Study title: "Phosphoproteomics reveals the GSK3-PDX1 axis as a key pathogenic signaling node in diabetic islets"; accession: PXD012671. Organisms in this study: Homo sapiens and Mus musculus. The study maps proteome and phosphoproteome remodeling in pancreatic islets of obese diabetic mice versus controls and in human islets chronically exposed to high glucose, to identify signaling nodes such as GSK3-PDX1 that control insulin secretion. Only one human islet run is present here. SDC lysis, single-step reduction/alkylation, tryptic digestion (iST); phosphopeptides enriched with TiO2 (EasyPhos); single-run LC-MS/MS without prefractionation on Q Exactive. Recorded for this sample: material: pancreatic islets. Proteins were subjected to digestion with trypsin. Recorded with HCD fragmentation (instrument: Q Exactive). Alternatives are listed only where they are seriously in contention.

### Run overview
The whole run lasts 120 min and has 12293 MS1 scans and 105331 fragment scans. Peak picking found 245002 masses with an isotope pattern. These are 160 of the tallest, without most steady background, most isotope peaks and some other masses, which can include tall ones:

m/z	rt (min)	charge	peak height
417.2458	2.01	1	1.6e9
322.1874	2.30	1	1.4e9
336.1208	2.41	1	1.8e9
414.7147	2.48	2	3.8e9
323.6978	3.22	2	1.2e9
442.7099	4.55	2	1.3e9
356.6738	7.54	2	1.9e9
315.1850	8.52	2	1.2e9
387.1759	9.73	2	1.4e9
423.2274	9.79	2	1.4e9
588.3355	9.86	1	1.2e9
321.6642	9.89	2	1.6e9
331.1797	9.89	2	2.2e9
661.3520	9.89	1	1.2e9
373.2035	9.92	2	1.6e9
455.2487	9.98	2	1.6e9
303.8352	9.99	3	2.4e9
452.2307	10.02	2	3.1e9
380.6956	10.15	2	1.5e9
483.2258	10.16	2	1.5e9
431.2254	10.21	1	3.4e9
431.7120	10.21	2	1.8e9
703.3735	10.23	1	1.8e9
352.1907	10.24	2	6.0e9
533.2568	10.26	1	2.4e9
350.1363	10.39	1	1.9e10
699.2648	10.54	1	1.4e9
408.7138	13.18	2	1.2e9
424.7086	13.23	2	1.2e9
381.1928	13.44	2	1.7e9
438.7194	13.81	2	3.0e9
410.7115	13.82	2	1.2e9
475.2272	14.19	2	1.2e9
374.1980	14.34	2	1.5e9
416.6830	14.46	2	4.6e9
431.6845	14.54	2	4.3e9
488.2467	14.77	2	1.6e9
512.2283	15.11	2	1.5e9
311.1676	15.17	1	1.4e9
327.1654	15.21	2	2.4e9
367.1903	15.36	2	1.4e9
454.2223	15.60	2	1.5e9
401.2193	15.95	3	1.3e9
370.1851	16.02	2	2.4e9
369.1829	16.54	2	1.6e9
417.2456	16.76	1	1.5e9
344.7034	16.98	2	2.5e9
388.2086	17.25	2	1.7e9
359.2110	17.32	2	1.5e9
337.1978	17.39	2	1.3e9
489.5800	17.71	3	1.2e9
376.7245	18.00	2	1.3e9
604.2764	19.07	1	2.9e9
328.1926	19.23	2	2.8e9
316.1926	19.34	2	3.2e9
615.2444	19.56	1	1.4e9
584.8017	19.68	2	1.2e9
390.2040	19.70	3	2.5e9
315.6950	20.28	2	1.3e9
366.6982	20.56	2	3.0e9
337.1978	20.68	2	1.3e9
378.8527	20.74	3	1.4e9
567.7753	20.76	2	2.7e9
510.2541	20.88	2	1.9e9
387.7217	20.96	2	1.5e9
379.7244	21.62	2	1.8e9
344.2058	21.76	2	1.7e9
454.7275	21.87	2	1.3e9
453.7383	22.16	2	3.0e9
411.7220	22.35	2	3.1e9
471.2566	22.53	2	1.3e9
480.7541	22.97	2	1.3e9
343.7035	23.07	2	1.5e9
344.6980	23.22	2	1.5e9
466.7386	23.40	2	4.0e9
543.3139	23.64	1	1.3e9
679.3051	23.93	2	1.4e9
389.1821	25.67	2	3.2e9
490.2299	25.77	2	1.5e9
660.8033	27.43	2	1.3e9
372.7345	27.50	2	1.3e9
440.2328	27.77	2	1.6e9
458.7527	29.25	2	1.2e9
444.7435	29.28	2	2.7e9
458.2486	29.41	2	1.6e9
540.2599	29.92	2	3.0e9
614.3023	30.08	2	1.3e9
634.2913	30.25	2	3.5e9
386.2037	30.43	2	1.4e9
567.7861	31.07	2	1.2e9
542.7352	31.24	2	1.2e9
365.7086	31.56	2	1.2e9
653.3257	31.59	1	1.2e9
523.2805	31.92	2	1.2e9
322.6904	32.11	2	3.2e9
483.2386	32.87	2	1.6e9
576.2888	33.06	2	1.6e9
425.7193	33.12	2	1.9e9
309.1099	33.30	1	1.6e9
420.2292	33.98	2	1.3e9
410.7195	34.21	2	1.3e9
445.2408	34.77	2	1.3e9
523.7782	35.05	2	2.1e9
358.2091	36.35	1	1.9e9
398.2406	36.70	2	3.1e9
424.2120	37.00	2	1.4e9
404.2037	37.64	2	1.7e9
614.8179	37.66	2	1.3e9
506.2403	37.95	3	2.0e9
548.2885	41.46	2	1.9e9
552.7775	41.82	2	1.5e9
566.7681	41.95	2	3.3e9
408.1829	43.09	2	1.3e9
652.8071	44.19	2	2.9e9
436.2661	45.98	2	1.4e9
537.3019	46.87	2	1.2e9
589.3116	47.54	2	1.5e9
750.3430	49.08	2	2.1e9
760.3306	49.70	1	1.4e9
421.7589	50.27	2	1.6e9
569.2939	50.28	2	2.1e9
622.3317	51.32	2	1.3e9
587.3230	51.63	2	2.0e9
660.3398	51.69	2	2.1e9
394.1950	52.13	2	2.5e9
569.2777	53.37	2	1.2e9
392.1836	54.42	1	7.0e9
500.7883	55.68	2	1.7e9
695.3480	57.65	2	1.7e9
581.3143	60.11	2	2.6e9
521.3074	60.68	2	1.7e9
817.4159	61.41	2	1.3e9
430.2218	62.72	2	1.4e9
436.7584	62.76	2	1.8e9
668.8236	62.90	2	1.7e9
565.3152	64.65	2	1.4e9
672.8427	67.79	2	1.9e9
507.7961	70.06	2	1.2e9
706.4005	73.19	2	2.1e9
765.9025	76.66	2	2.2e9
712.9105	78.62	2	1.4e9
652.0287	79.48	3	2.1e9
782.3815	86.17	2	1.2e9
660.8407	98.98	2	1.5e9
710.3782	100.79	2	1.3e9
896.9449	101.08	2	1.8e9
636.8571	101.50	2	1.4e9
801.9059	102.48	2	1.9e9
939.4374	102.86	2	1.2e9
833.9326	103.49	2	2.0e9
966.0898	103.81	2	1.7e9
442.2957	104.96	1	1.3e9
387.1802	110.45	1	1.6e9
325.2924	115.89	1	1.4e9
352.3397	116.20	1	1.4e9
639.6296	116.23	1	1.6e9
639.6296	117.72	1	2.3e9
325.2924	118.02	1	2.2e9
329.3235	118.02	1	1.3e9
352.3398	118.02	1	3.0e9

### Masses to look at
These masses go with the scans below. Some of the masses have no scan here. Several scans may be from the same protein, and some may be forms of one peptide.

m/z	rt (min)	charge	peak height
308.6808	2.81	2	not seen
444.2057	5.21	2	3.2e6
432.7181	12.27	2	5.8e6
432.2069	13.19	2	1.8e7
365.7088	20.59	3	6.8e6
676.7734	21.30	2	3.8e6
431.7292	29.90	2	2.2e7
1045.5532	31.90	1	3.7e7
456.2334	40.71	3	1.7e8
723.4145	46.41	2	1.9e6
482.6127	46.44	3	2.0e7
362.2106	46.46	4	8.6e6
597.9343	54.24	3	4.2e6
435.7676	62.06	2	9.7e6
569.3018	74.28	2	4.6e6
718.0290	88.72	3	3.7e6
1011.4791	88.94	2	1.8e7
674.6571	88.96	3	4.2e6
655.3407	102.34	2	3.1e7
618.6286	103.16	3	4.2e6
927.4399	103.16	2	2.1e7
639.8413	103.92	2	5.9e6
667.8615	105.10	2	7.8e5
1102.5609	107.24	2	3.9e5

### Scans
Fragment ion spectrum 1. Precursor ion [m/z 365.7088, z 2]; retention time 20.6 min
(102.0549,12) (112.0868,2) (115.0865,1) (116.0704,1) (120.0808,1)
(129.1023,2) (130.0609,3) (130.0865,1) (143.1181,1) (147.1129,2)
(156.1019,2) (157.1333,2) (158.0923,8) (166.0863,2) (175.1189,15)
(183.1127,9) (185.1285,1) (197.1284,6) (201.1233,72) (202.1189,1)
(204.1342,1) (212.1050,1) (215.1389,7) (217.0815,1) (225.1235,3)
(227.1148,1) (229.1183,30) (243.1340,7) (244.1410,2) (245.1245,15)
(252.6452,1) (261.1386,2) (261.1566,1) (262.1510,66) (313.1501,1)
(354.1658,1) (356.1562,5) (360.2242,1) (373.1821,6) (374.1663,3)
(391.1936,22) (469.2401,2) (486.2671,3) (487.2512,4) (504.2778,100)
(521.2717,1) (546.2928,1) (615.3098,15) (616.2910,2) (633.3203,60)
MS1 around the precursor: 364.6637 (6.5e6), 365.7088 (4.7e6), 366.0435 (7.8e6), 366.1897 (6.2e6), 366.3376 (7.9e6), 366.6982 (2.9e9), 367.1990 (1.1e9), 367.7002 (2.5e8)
What it could be: no reliable match

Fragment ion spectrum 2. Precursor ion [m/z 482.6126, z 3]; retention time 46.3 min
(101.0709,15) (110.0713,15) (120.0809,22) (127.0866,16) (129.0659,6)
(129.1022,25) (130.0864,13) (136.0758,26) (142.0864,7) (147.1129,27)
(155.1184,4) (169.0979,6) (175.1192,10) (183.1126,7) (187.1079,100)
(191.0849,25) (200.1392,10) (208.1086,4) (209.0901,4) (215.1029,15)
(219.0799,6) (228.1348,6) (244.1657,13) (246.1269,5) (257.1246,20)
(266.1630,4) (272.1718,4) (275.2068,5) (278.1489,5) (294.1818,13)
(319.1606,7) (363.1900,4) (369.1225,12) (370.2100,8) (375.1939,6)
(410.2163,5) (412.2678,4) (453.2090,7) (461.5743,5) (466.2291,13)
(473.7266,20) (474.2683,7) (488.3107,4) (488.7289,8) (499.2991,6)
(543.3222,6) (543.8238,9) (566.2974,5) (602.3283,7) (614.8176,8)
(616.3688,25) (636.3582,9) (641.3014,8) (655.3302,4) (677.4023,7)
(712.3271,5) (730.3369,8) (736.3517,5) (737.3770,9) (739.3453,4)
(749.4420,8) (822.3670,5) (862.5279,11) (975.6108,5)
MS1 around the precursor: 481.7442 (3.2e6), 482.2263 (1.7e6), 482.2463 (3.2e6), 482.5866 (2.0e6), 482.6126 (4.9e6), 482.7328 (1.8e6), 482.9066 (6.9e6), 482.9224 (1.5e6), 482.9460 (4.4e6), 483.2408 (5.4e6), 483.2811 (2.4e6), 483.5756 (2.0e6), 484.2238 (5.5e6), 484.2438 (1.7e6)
What it could be: {"DVGAQILLHSHKK": "99%"}
Ions assigned:
* 101.07 = Imm-Q
* 110.07 = Imm-H
* 129.07 = internal GA
* 129.10 = y1-H2O
* 130.09 = y1-NH3
* 147.11 = y1
* 187.11 = a2
* 215.10 = b2
* 228.13 = internal VGA
* 257.12 = internal GAQ
* 266.16 = internal HK
* 275.21 = y2
* 370.21 = internal GAQI
* 412.27 = y3
* 453.21 = b5-H2O
* 474.27 = b9²⁺
* 488.31 = y8²⁺
* 499.30 = y4
* 543.82 = y9-NH3²⁺
* 566.30 = b6-H2O
* 616.37 = y11²⁺
* 636.36 = y5
* 749.44 = y6
* 862.53 = y7
* 975.61 = y8

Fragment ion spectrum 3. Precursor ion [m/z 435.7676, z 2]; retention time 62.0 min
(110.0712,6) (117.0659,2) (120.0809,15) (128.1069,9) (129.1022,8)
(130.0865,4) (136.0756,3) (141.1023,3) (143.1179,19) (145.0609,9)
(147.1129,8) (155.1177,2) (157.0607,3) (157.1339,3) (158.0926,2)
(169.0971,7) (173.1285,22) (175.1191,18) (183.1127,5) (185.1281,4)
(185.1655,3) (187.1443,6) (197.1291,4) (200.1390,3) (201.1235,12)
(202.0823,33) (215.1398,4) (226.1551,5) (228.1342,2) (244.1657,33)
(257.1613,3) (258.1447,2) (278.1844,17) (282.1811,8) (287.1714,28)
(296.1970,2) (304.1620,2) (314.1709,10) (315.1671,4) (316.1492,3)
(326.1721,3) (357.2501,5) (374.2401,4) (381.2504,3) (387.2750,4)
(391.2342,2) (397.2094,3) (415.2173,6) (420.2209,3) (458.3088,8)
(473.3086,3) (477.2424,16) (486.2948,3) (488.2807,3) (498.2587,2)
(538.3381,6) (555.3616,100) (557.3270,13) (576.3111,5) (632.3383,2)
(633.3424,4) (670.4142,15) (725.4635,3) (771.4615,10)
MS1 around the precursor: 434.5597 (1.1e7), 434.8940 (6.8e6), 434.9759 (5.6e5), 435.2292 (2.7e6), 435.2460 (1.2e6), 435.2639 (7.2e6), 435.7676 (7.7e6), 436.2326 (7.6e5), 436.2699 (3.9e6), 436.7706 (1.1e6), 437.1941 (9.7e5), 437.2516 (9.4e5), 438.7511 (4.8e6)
What it could be: {"VTLEALPK": "98%"}
Ions assigned:
* 129.10 = y1-H2O
* 130.09 = y1-NH3
* 147.11 = y1
* 173.13 = a2
* 183.11 = b2-H2O
* 201.12 = b2
* 226.16 = y2-H2O
* 244.17 = y2
* 282.18 = internal ALP
* 296.20 = b3-H2O
* 314.17 = internal LEA
* 357.25 = y3
* 415.22 = internal TLEA
* 557.33 = y5
* 670.41 = y6
* 771.46 = y7

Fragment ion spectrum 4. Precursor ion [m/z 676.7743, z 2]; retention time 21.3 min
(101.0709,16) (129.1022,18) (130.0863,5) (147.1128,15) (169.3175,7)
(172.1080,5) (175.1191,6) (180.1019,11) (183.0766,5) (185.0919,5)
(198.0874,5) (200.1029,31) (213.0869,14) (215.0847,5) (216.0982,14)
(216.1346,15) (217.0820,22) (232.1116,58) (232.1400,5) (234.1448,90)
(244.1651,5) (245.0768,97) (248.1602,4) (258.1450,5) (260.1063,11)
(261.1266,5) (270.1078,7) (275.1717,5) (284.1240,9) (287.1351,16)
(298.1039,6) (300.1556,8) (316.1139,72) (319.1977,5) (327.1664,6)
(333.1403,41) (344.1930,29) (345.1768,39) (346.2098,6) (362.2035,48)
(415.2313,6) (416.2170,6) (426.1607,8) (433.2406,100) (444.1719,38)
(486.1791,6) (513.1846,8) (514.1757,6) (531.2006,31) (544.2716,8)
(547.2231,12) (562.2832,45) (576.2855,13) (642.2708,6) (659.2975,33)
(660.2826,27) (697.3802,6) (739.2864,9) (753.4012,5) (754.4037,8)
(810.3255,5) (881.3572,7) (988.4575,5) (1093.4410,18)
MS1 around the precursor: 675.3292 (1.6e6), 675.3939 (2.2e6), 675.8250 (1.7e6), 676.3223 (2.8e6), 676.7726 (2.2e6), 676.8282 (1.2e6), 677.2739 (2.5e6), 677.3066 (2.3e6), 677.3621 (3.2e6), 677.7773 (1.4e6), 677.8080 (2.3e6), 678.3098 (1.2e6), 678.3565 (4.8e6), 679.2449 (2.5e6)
What it could be: {"C[+57.0215]VPDAAGGC[+57.0215]C[+57.0215]GTK": "90%"}
Ions assigned:
* 129.10 = y1-H2O
* 130.09 = y1-NH3
* 147.11 = y1
* 232.11 = a2
* 248.16 = y2
* 260.11 = b2
* 547.22 = y11²⁺
* 739.29 = y7
* 810.33 = y8
* 881.36 = y9
* 1093.44 = y11

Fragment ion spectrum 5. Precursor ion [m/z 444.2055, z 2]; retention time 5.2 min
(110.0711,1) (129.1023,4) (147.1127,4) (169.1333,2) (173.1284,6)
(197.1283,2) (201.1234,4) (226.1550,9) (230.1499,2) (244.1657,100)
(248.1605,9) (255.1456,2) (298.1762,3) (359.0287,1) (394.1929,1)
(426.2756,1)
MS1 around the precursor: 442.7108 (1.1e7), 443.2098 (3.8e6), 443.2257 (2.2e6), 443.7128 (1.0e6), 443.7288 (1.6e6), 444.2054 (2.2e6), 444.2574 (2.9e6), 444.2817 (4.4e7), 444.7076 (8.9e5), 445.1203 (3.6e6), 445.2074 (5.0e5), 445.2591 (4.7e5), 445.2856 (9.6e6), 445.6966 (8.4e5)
What it could be: {"HASGEGAMK": "60%"}
Ions assigned:
* 110.07 = Imm-H
* 129.10 = y1-H2O
* 147.11 = y1

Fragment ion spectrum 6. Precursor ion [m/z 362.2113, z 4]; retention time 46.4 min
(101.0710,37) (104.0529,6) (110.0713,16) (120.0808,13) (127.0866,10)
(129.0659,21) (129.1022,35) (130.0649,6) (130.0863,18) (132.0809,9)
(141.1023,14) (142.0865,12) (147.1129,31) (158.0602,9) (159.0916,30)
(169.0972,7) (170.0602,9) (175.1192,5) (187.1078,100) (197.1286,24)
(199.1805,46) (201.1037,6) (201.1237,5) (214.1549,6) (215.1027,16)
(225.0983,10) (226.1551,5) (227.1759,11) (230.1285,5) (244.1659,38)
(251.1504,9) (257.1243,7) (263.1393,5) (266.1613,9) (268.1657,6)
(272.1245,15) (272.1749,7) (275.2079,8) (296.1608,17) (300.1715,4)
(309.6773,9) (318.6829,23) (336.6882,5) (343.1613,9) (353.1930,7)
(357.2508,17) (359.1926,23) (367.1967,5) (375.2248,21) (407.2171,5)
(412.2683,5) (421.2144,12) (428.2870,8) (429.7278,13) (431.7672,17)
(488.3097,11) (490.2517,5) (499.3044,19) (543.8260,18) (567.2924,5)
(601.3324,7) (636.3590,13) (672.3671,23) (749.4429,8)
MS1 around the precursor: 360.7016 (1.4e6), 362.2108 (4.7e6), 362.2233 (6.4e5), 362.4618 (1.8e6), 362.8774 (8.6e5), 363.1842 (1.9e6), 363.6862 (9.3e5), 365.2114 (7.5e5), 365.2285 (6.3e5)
The same neutral mass as scan 2, at another charge and at about the same time. Shared peaks include that scan's b2, y1, y2, y3, y4, y5, y6 and y8²⁺.
What it could be: {"DVGAQILLHSHKK": "99%"}
Ions assigned:
* 101.07 = Imm-Q
* 110.07 = Imm-H
* 129.10 = y1-H2O
* 130.09 = y1-NH3
* 147.11 = y1
* 187.11 = a2
* 215.10 = b2
* 257.12 = internal GAQ
* 272.12 = b3
* 275.21 = y2
* 309.68 = y5-H2O²⁺
* 318.68 = y5²⁺
* 343.16 = b4
* 353.19 = internal SHK
* 375.22 = y6²⁺
* 412.27 = y3
* 431.77 = y7²⁺
* 488.31 = y8²⁺
* 490.25 = internal HSHK
* 499.30 = y4
* 543.83 = y9-NH3²⁺
* 636.36 = y5
* 749.44 = y6

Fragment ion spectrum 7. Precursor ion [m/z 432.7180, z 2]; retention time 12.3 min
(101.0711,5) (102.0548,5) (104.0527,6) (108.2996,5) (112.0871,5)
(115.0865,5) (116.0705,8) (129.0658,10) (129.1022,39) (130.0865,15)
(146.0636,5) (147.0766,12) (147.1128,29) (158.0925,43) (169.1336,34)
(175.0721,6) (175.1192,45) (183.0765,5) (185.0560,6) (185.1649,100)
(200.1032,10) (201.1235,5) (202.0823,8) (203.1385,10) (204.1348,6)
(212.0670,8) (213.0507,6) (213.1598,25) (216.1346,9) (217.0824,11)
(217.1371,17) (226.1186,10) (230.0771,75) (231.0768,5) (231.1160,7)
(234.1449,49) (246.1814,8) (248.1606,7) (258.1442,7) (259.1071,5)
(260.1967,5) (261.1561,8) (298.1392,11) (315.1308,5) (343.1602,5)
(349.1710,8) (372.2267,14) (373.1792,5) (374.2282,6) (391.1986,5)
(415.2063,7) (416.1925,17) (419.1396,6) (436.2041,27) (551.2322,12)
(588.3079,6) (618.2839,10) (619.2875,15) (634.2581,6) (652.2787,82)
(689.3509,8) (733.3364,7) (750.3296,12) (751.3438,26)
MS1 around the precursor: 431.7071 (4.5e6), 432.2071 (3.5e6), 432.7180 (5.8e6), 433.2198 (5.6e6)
What it could be: {"IVTDSDSK": "99%"}
Ions assigned:
* 129.10 = y1-H2O
* 130.09 = y1-NH3
* 147.11 = y1
* 185.16 = a2
* 213.16 = b2
* 216.13 = y2-H2O
* 234.14 = y2
* 349.17 = y3
* 419.14 = internal TDSD
* 436.20 = y4
* 551.23 = y5
* 652.28 = y6
* 733.34 = y7-H2O
* 751.34 = y7

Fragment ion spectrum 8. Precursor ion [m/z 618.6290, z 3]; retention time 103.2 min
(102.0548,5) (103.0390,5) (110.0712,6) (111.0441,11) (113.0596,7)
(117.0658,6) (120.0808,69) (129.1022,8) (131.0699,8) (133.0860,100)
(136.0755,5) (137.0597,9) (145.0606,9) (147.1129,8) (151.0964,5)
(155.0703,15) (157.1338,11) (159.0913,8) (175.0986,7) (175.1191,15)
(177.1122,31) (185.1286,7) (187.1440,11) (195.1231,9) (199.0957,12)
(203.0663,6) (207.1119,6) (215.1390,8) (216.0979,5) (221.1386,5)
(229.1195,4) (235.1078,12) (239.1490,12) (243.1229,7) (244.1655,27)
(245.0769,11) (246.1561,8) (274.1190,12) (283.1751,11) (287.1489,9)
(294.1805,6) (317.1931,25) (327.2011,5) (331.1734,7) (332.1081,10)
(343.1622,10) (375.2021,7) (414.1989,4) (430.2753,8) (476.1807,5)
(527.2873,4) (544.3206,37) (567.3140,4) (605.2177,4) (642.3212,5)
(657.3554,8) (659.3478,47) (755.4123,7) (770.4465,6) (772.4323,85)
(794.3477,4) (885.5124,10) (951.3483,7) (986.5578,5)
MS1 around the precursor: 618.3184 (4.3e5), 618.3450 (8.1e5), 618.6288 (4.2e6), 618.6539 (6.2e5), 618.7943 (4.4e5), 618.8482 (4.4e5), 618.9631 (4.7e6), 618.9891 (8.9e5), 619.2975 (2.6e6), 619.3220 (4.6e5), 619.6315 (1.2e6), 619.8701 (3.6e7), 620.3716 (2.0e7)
What it could be: {"GSFSDEMNTILDNLAAR": "99%"}
Ions assigned:
* 102.05 = Imm-E
* 117.07 = a2
* 120.08 = Imm-F
* 145.06 = b2
* 157.13 = internal LA-CO
* 175.12 = y1
* 185.13 = internal LA
* 187.14 = internal TI-CO
* 203.07 = internal SD
* 207.11 = internal SF-CO
* 215.14 = internal TI
* 216.10 = internal NT
* 229.12 = internal LD
* 235.11 = internal SF
* 245.08 = internal DE
* 246.16 = y2
* 274.12 = b3-H2O
* 317.19 = y3
* 332.11 = internal SDE
* 343.16 = internal LDN
* 414.20 = internal DNLA
* 430.28 = y4
* 476.18 = b5-H2O
* 544.32 = y5
* 605.22 = b6-H2O
* 642.32 = y6-NH3
* 659.35 = y6
* 772.43 = y7
* 885.51 = y8
* 951.35 = b9-H2O
* 986.56 = y9

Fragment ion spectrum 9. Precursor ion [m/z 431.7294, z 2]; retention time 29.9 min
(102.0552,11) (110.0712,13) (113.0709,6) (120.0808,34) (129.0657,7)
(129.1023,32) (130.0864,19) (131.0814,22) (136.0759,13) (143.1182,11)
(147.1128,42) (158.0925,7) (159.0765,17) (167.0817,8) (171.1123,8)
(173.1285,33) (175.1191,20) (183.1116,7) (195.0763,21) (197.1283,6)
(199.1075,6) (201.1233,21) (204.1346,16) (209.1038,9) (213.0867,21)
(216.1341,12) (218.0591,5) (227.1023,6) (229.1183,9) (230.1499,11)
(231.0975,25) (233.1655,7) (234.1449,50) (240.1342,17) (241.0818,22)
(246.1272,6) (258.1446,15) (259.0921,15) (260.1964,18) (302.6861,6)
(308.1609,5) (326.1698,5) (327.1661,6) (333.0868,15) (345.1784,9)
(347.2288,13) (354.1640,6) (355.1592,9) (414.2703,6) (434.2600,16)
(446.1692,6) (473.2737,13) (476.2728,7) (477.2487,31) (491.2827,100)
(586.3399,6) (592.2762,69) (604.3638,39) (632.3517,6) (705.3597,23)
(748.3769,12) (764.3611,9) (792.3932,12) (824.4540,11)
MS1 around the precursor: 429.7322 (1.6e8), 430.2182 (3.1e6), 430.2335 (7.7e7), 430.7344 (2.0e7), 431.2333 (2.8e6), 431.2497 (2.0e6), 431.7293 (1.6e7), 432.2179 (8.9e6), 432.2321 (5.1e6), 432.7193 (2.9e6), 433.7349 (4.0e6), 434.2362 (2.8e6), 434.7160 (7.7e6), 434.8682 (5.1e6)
What it could be: {"EEIGSLSK": "99%"}
Ions assigned:
* 102.06 = a1
* 129.10 = y1-H2O
* 130.09 = y1-NH3
* 147.11 = y1
* 216.13 = y2-H2O
* 231.10 = a2
* 234.14 = y2
* 240.13 = internal IGS-H2O
* 241.08 = b2-H2O
* 258.14 = internal IGS
* 259.09 = b2
* 302.69 = y6²⁺
* 345.18 = internal GSLS
* 347.23 = y3
* 354.16 = b3-H2O
* 434.26 = y4
* 473.27 = y5-H2O
* 491.28 = y5
* 604.36 = y6

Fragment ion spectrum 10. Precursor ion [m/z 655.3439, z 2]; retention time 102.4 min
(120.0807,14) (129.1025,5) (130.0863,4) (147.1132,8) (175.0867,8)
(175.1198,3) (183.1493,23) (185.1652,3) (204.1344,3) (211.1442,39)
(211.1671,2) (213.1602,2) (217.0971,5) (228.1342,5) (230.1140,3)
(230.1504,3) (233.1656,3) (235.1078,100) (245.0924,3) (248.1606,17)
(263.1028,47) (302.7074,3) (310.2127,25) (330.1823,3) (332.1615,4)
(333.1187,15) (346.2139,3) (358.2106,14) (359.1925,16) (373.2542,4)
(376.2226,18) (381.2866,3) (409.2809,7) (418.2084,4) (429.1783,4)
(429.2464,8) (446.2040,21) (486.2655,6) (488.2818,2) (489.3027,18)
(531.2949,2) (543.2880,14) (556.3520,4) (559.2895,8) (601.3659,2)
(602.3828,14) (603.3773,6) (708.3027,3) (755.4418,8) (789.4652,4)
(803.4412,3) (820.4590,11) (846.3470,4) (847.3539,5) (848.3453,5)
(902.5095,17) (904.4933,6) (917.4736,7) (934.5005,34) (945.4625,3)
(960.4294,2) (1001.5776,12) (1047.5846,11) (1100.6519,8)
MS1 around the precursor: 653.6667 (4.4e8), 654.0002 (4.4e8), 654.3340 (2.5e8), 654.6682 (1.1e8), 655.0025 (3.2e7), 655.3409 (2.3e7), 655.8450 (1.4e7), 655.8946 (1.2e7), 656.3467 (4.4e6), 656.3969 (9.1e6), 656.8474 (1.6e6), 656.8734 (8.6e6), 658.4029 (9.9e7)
What it could be: {"DFINW[+31.9898]LIQTK": "90%"}
Ions assigned:
* 120.08 = Imm-F
* 129.10 = y1-H2O
* 130.09 = y1-NH3
* 147.11 = y1
* 228.13 = internal IN
* 230.11 = internal QT
* 230.15 = y2-H2O
* 235.11 = a2
* 245.09 = b2-H2O
* 248.16 = y2
* 263.10 = b2
* 332.16 = internal W[+31.9898]L
* 333.12 = internal NW[+31.9898]
* 358.21 = y3-H2O
* 359.19 = y3-NH3
* 376.22 = y3
* 446.20 = internal INW[+31.9898]
* 489.30 = y4
* 559.29 = internal INW[+31.9898]L
* 602.38 = y5
* 708.30 = b5
* 820.46 = y6
* 917.47 = y7-NH3
* 934.50 = y7
* 1047.58 = y8

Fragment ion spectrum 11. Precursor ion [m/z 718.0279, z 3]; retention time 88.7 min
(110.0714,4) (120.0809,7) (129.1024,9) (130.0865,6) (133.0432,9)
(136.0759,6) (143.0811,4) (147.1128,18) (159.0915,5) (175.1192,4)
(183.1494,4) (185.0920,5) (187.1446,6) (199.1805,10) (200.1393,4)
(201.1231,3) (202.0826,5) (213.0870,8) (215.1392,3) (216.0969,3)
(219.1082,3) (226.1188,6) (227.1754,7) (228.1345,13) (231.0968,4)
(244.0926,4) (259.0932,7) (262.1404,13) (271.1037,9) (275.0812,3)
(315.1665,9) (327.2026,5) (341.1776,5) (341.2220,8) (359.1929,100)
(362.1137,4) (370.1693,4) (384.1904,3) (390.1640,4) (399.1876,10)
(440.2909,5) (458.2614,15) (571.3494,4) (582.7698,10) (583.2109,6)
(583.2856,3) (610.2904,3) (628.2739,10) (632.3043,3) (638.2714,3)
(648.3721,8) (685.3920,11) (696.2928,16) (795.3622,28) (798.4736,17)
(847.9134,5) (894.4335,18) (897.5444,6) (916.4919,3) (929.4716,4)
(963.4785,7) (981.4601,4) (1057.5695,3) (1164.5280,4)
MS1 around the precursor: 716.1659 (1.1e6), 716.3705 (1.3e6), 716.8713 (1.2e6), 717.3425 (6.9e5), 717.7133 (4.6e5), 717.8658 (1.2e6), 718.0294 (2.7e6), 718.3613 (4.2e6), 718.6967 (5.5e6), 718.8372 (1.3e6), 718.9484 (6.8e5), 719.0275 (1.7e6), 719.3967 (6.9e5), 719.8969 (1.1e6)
What it could be: {"NESHDIVVSNC[+57.0215]VINLVPDK": "99%"}
Ions assigned:
* 110.07 = Imm-H
* 129.10 = y1-H2O
* 130.09 = y1-NH3
* 133.04 = Imm-C(cam)
* 147.11 = y1
* 185.09 = internal PD-CO
* 200.14 = internal IN-CO
* 202.08 = internal SN
* 213.09 = internal PD
* 216.10 = a2
* 228.13 = internal IN
* 244.09 = b2
* 262.14 = y2
* 275.08 = internal NC[+57.0215]
* 327.20 = internal VIN
* 359.19 = y3
* 362.11 = internal SNC[+57.0215]
* 458.26 = y4
* 571.35 = y5
* 583.21 = b5
* 628.27 = b11²⁺
* 685.39 = y6
* 696.29 = b6
* 795.36 = b7
* 798.47 = y7
* 847.91 = b15²⁺
* 894.43 = b8
* 897.54 = y8
* 981.46 = b9
* 1057.57 = y9

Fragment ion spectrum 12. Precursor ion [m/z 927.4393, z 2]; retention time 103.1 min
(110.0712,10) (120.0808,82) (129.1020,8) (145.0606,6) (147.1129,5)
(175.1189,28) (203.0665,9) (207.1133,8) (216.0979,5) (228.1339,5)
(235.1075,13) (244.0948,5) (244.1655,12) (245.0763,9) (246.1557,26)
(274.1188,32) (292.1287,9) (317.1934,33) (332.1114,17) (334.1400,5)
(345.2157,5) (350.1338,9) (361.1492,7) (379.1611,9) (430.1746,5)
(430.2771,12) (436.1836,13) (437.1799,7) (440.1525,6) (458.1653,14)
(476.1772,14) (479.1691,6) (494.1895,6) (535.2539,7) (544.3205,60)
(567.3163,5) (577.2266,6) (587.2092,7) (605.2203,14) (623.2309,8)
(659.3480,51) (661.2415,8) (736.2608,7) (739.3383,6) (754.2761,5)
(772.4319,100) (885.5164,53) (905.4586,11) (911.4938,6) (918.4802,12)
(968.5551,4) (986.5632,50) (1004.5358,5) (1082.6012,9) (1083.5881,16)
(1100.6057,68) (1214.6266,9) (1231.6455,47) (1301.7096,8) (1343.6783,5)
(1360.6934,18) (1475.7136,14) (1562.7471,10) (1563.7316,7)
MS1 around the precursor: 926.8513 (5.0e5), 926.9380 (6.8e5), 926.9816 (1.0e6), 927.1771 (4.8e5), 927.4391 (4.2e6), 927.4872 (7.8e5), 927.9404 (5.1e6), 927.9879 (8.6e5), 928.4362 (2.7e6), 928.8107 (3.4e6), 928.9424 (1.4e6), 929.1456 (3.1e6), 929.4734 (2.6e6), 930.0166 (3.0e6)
The same neutral mass as scan 8, in a different charge state and at about the same time. Shared peaks include that scan's y2, y3, y4, y5, y6, y7, y8 and y9.
What it could be: {"GSFSDEMNTILDNLAAR": "99%"}
Ions assigned:
* 120.08 = Imm-F
* 145.06 = b2
* 175.12 = y1
* 203.07 = internal SD
* 207.11 = internal SF-CO
* 216.10 = internal NT
* 228.13 = internal NL
* 235.11 = internal SF
* 245.08 = internal DE
* 246.16 = y2
* 274.12 = b3-H2O
* 292.13 = b3
* 317.19 = y3
* 332.11 = internal SDE
* 350.13 = internal FSD
* 361.15 = b4-H2O
* 379.16 = b4
* 430.28 = y4
* 476.18 = b5-H2O
* 494.19 = b5
* 544.32 = y5
* 605.22 = b6-H2O
* 623.23 = b6
* 659.35 = y6
* 736.26 = b7-H2O
* 754.28 = b7
* 772.43 = y7
* 885.52 = y8
* 968.56 = y9-H2O
* 986.56 = y9
* 1082.60 = y10-H2O
* 1083.59 = y10-NH3
* 1100.61 = y10
* 1214.63 = y11-NH3
* 1231.65 = y11
* 1360.69 = y12
* 1475.71 = y13
* 1562.75 = y14

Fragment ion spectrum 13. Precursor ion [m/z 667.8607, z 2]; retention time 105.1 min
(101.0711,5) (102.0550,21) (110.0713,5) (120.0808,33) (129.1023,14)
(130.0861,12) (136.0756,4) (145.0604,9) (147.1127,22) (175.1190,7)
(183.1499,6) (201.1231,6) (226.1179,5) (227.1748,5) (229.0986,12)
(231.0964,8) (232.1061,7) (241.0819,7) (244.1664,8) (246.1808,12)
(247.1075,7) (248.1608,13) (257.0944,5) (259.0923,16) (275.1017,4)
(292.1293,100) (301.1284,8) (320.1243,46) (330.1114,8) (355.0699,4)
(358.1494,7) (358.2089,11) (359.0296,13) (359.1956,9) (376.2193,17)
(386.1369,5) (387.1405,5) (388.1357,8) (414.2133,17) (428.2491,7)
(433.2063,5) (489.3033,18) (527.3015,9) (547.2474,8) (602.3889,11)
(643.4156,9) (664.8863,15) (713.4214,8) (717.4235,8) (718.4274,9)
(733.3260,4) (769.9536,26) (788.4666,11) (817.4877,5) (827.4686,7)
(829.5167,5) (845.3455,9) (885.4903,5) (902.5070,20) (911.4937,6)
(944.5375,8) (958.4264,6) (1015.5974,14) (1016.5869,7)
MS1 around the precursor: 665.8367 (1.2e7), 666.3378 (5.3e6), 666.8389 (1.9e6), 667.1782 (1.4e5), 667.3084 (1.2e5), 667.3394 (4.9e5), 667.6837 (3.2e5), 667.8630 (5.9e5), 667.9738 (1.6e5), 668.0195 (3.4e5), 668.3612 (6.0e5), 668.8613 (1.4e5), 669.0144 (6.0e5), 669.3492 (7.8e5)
Relative to scan 10, the neutral mass is about 25.03 Da heavier. Shared peaks include that scan's y1, y2, y3, y4 and y5. Shifted by that mass: that scan's b5 to 733.33.
What it could be: {"[+57.0215]-DFINWLIQTK": "70%"}
Ions assigned:
* 101.07 = Imm-Q
* 120.08 = Imm-F
* 129.10 = y1-H2O
* 130.09 = y1-NH3
* 145.06 = a1
* 147.11 = y1
* 227.17 = internal LI
* 248.16 = y2
* 292.13 = a2
* 301.13 = internal NW
* 320.12 = b2
* 358.21 = y3-H2O
* 359.20 = y3-NH3
* 376.22 = y3
* 414.21 = internal INW
* 433.21 = b3
* 489.30 = y4
* 527.30 = internal INWL
* 547.25 = b4
* 602.39 = y5
* 733.33 = b5
* 788.47 = y6
* 885.49 = y7-NH3
* 902.51 = y7
* 1015.60 = y8

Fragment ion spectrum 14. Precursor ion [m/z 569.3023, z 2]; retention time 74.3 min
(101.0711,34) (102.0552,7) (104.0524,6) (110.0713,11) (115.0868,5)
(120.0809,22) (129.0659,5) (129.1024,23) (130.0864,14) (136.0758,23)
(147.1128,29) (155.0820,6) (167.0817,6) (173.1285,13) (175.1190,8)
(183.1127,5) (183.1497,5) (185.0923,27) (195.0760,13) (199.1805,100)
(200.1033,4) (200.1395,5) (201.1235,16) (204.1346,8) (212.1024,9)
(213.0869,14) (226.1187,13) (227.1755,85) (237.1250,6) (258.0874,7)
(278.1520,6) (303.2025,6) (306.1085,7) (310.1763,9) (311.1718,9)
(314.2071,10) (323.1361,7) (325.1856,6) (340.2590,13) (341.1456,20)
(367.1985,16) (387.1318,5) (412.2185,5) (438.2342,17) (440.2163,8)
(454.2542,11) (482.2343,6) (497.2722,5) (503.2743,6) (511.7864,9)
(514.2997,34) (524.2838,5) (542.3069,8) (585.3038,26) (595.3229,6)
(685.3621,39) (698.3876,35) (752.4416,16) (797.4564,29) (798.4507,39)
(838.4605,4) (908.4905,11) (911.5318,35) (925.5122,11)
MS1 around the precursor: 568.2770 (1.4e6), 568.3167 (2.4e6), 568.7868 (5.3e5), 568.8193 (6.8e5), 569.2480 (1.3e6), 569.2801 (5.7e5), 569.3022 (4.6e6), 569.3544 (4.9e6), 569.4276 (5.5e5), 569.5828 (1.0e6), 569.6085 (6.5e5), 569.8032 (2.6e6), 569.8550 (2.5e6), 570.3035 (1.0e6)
What it could be: {"DPQVLFAGYK": "99%"}
Ions assigned:
* 101.07 = Imm-Q
* 120.08 = Imm-F
* 129.10 = y1-H2O
* 130.09 = y1-NH3
* 136.08 = Imm-Y
* 147.11 = y1
* 185.09 = a2
* 195.08 = b2-H2O
* 213.09 = b2
* 310.18 = y2
* 323.14 = b3-H2O
* 325.19 = internal PQV
* 341.15 = b3
* 367.20 = y3
* 412.22 = a4
* 438.23 = y4
* 440.22 = b4
* 503.27 = y9-NH3²⁺
* 511.79 = y9²⁺
* 585.30 = y5
* 698.39 = y6
* 797.46 = y7
* 908.49 = y8-NH3
* 925.51 = y8

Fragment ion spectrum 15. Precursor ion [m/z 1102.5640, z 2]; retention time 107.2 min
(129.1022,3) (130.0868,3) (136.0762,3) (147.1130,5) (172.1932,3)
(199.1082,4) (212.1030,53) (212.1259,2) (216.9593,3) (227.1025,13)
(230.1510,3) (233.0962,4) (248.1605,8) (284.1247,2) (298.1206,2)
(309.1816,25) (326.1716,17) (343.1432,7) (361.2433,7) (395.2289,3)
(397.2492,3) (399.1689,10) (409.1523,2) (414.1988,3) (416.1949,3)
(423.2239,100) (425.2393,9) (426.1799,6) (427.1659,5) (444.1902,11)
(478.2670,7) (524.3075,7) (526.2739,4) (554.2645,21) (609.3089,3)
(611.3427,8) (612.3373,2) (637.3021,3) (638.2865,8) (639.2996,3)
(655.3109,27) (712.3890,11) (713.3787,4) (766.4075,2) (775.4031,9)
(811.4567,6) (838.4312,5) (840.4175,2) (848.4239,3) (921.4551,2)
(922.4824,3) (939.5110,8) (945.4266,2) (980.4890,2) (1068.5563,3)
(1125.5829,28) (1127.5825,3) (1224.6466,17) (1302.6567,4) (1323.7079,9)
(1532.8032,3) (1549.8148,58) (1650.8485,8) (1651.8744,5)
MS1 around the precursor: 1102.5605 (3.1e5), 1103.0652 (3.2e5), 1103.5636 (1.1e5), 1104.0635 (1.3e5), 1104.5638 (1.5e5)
What it could be: {"LVP[+15.9949]N[-17.0265]MTPEVVGEQVTSYLTK": "65%", "LVPN[-17.0265]M[+15.9949]TPEVVGEQVTSYLTK": "10%"}
The peaks do not settle the modification site.
Ions assigned for the leading candidate:
* 129.10 = y1-H2O
* 130.09 = y1-NH3
* 136.08 = Imm-Y
* 147.11 = y1
* 199.11 = internal TP
* 227.10 = internal PE
* 230.15 = y2-H2O
* 233.10 = internal MT
* 248.16 = y2
* 326.17 = internal PEV
* 361.24 = y3
* 395.23 = a4
* 414.20 = internal VGEQ
* 423.22 = b4
* 425.24 = internal PEVV
* 427.17 = internal N[-17.0265]MTP
* 524.31 = y4
* 554.26 = b5
* 611.34 = y5
* 637.30 = b6-H2O
* 638.29 = b6-NH3
* 655.31 = b6
* 712.39 = y6
* 766.41 = y14-H2O²⁺
* 775.40 = y14²⁺
* 811.46 = y7
* 922.48 = y8-NH3
* 939.51 = y8
* 980.49 = b9
* 1068.56 = y9
* 1125.58 = y10
* 1224.65 = y11
* 1323.71 = y12
* 1532.80 = y14-NH3
* 1549.81 = y14
* 1650.85 = y15

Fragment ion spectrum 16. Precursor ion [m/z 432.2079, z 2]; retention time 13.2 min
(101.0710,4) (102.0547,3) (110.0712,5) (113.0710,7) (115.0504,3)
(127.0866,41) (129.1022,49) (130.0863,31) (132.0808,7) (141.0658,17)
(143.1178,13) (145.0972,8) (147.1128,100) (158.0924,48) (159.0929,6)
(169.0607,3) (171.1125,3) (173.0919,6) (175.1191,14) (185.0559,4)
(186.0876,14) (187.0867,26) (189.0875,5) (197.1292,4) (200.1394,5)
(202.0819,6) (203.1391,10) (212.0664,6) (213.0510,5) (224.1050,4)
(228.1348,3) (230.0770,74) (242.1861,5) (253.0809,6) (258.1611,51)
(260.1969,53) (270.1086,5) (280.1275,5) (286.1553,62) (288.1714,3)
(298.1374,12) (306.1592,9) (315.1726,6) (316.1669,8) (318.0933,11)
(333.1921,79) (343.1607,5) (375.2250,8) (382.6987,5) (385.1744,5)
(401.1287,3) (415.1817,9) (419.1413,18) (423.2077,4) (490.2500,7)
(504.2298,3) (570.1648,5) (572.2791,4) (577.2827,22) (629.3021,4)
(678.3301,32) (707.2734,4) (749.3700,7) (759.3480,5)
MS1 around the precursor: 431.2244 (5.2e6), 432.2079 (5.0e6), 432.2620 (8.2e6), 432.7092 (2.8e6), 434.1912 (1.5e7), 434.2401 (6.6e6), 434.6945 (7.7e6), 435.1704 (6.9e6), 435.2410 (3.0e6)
What it could be: {"NATSDDIK": "99%"}
Ions assigned:
* 129.10 = y1-H2O
* 130.09 = y1-NH3
* 147.11 = y1
* 158.09 = a2
* 169.06 = b2-NH3
* 186.09 = b2
* 242.19 = y2-H2O
* 260.20 = y2
* 270.11 = b3-NH3
* 318.09 = internal SDD
* 375.23 = y3
* 419.14 = internal TSDD
* 423.21 = parent-H2O²⁺
* 490.25 = y4
* 577.28 = y5
* 678.33 = y6
* 749.37 = y7

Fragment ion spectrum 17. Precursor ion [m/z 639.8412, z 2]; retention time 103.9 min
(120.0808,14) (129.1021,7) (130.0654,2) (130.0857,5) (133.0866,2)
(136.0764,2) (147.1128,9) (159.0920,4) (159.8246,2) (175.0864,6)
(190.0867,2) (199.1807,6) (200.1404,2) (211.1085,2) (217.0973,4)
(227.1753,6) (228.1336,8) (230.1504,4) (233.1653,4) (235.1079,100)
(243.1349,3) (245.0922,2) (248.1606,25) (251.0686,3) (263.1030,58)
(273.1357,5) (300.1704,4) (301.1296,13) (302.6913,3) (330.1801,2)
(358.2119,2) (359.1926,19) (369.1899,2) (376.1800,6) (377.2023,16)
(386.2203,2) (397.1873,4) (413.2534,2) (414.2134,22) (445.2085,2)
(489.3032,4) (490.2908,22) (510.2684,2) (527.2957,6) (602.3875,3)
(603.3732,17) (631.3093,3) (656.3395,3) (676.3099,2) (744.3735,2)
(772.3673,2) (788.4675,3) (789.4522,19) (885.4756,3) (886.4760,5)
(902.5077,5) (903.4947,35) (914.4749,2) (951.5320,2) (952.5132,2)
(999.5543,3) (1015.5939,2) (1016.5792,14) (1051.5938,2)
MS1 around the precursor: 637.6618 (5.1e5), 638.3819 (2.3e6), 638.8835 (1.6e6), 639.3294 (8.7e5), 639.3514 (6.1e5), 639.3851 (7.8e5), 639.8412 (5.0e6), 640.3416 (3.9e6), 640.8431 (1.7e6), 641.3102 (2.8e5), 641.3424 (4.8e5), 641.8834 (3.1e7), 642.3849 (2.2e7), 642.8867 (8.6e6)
Against scan 10, this peptide measures about 31.01 Da lighter. The peaks in common include scan 10's b2, y1 and y2. Moved by the same mass: that scan's y6 to 789.45, y7 to 903.49, y8 to 1016.58.
What it could be: {"DFINWLIQ[+0.9840]TK": "99%"}
Ions assigned:
* 120.08 = Imm-F
* 129.10 = y1-H2O
* 130.09 = y1-NH3
* 147.11 = y1
* 159.09 = Imm-W
* 199.18 = internal LI-CO
* 200.14 = internal IN-CO
* 227.18 = internal LI
* 228.13 = internal IN
* 230.15 = y2-H2O
* 235.11 = a2
* 243.13 = internal IQ[+0.9840]
* 245.09 = b2-H2O
* 248.16 = y2
* 263.10 = b2
* 273.14 = internal NW-CO
* 300.17 = internal WL
* 301.13 = internal NW
* 359.19 = y3-H2O
* 377.20 = y3
* 386.22 = y6-H2O²⁺
* 413.25 = internal WLI
* 414.21 = internal INW
* 490.29 = y4
* 527.30 = internal INWL
* 603.37 = y5
* 676.31 = b5
* 772.37 = b6-NH3
* 789.45 = y6
* 885.48 = y7-H2O
* 886.48 = y7-NH3
* 903.49 = y7
* 999.55 = y8-NH3
* 1016.58 = y8

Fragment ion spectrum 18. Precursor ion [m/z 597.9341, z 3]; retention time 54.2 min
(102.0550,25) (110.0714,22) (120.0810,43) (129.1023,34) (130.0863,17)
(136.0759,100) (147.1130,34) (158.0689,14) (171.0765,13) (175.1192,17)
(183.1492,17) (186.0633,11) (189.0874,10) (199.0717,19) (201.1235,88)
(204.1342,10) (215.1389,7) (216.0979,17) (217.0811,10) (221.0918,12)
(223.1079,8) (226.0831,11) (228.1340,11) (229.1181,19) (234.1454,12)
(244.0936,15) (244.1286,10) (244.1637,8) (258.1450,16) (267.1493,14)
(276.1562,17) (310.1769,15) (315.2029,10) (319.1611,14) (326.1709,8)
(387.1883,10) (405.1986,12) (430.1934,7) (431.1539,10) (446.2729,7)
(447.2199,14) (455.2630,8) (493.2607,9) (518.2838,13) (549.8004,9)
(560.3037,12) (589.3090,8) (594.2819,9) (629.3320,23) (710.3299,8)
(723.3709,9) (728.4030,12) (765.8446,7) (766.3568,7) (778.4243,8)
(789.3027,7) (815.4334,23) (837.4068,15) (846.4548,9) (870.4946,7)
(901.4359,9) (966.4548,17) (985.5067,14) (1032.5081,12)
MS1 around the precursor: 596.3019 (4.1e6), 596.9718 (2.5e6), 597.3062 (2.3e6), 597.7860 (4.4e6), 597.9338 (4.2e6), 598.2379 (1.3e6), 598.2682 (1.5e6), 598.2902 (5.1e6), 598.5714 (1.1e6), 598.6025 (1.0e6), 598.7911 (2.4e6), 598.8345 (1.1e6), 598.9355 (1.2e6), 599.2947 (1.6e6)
What it could be: {"NEEC[+57.0215]DHTQFLIEEK": "99%"}
Ions assigned:
* 102.06 = Imm-E
* 110.07 = Imm-H
* 120.08 = Imm-F
* 129.10 = y1-H2O
* 130.09 = y1-NH3
* 147.11 = y1
* 216.10 = a2
* 226.08 = b2-H2O
* 244.09 = b2
* 258.15 = y2-H2O
* 276.16 = y2
* 387.19 = y3-H2O
* 405.20 = y3
* 518.28 = y4
* 710.33 = y11²⁺
* 765.84 = y12-H2O²⁺
Likely co-fragmented peptide: DIENYIQDGK (2+, m/z 597.78): y2 204.13, b2 229.12, y3 319.16, y4 447.22, y5 560.30, y6 723.37, y7 837.41, y8 966.45

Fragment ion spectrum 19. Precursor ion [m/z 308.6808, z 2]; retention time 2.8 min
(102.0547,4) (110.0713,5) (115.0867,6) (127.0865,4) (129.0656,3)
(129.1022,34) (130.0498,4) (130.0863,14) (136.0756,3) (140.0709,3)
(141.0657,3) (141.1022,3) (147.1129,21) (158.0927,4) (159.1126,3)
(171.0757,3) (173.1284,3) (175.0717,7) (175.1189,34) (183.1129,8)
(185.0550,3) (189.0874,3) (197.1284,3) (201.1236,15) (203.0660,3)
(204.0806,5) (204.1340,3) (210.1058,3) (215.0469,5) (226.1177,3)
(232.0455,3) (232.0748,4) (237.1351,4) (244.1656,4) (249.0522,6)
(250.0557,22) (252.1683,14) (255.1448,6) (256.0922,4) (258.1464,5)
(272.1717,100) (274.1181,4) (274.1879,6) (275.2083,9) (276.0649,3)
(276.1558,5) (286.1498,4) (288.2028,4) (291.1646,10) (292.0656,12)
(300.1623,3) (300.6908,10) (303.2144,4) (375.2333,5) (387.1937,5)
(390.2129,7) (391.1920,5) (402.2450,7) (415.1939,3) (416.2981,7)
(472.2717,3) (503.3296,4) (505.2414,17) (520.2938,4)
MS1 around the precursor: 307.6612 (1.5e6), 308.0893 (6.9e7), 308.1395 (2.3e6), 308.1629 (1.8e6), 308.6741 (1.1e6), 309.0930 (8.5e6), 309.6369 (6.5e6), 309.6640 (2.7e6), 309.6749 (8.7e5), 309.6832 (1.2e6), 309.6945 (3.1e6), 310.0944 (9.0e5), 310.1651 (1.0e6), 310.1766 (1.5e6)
What it could be: {"KGAAGGR": "40%"}
Ions assigned:
* 158.09 = y1-NH3
* 175.12 = y1
* 300.16 = parent-NH3²⁺

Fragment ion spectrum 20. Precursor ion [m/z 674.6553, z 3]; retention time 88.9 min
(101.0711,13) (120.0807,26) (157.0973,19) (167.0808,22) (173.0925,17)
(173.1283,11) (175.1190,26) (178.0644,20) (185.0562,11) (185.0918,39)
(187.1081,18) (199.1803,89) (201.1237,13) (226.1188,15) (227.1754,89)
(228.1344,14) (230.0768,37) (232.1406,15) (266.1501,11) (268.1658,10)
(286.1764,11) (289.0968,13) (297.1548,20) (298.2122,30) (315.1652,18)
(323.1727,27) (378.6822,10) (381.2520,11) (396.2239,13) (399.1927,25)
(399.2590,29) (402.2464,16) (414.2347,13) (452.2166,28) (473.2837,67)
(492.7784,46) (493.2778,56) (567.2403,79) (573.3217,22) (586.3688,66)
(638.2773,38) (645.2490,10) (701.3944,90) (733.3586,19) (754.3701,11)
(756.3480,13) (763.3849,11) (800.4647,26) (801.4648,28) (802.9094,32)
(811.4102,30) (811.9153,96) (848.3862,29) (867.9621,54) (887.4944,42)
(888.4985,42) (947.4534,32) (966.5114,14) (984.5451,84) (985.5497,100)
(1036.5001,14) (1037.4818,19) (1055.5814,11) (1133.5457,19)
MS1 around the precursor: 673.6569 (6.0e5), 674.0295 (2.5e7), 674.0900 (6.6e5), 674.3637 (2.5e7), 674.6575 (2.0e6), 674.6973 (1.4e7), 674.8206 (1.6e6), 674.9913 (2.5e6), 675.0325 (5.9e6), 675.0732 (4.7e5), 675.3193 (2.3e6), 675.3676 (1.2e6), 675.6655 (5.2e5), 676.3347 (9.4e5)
What it could be: {"DNFADVQVSVVDC[+57.0215]PDLTK": "90%"}
Ions assigned:
* 101.07 = Imm-Q
* 120.08 = Imm-F
* 230.08 = b2
* 573.32 = y5
* 645.25 = b6-NH3
* 733.36 = y6
* 848.39 = y7
* 947.45 = y8
* 1133.55 = y10
Likely co-fragmented peptide: ILATPPQEDAPSVDIANIR (3+, m/z 674.03): y1 175.12, b2 227.18, b3 298.21, b4 399.26, y3 402.25, y4 473.28, y5 586.37, y6 701.39, y7 800.46, y8 887.49, y9 984.55, y10 1055.58

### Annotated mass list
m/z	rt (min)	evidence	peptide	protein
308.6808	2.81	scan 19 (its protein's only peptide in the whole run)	KGAAGGR (only a guess)	Tet1, if the peptide is right (rests on one peptide)
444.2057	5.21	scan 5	HASGEGAMK (uncertain)	GUCY1B1, if the peptide is right
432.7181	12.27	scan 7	IVTDSDSK	SLK
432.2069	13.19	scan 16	NATSDDIK	DNAJC5
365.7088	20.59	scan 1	unassigned	-
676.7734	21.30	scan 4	C[+57.0215]VPDAAGGC[+57.0215]C[+57.0215]GTK	AS3MT
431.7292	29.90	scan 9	EEIGSLSK	SLK
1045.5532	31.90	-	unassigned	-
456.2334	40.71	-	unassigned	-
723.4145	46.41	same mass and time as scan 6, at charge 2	DVGAQILLHSHKK	CNDP2
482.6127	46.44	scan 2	DVGAQILLHSHKK	CNDP2
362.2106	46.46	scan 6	DVGAQILLHSHKK	CNDP2
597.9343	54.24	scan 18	NEEC[+57.0215]DHTQFLIEEK	GUCY1B1
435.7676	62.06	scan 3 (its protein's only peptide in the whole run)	VTLEALPK	GSDMA (or a close relative) (rests on one peptide)
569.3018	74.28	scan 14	DPQVLFAGYK	POLR2J3 (or a close relative)
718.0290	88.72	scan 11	NESHDIVVSNC[+57.0215]VINLVPDK	AS3MT
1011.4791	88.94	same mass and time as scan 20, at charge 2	DNFADVQVSVVDC[+57.0215]PDLTK	C11orf54 (or a close relative)
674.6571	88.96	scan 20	DNFADVQVSVVDC[+57.0215]PDLTK	C11orf54 (or a close relative)
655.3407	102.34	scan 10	DFINW[+31.9898]LIQTK	GCG
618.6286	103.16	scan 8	GSFSDEMNTILDNLAAR	GCG
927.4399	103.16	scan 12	GSFSDEMNTILDNLAAR	GCG
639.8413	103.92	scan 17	DFINWLIQ[+0.9840]TK	GCG
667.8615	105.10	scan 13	[+57.0215]-DFINWLIQTK (uncertain)	GCG, if the peptide is right
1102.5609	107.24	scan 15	LVP[+15.9949]N[-17.0265]MTPEVVGEQVTSYLTK (uncertain)	CNDP2, if the peptide is right

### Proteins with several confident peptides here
- Scans 4 and 11: 2 peptides of Arsenite methyltransferase (AS3MT, Q9HBK9). These scans cover residues 146-164 and 360-372 of its 375 residues.
- Scans 7 and 9: 2 peptides of STE20-like serine/threonine-protein kinase (SLK, Q9H2G2). These scans cover residues 724-731 and 812-819 of its 1235 residues.
- Scans 8, 10, 12 and 17: 2 peptides of Pro-glucagon (GCG, P01275). These scans cover residues 149-175 of its 180 residues. Scan 13 may belong here too.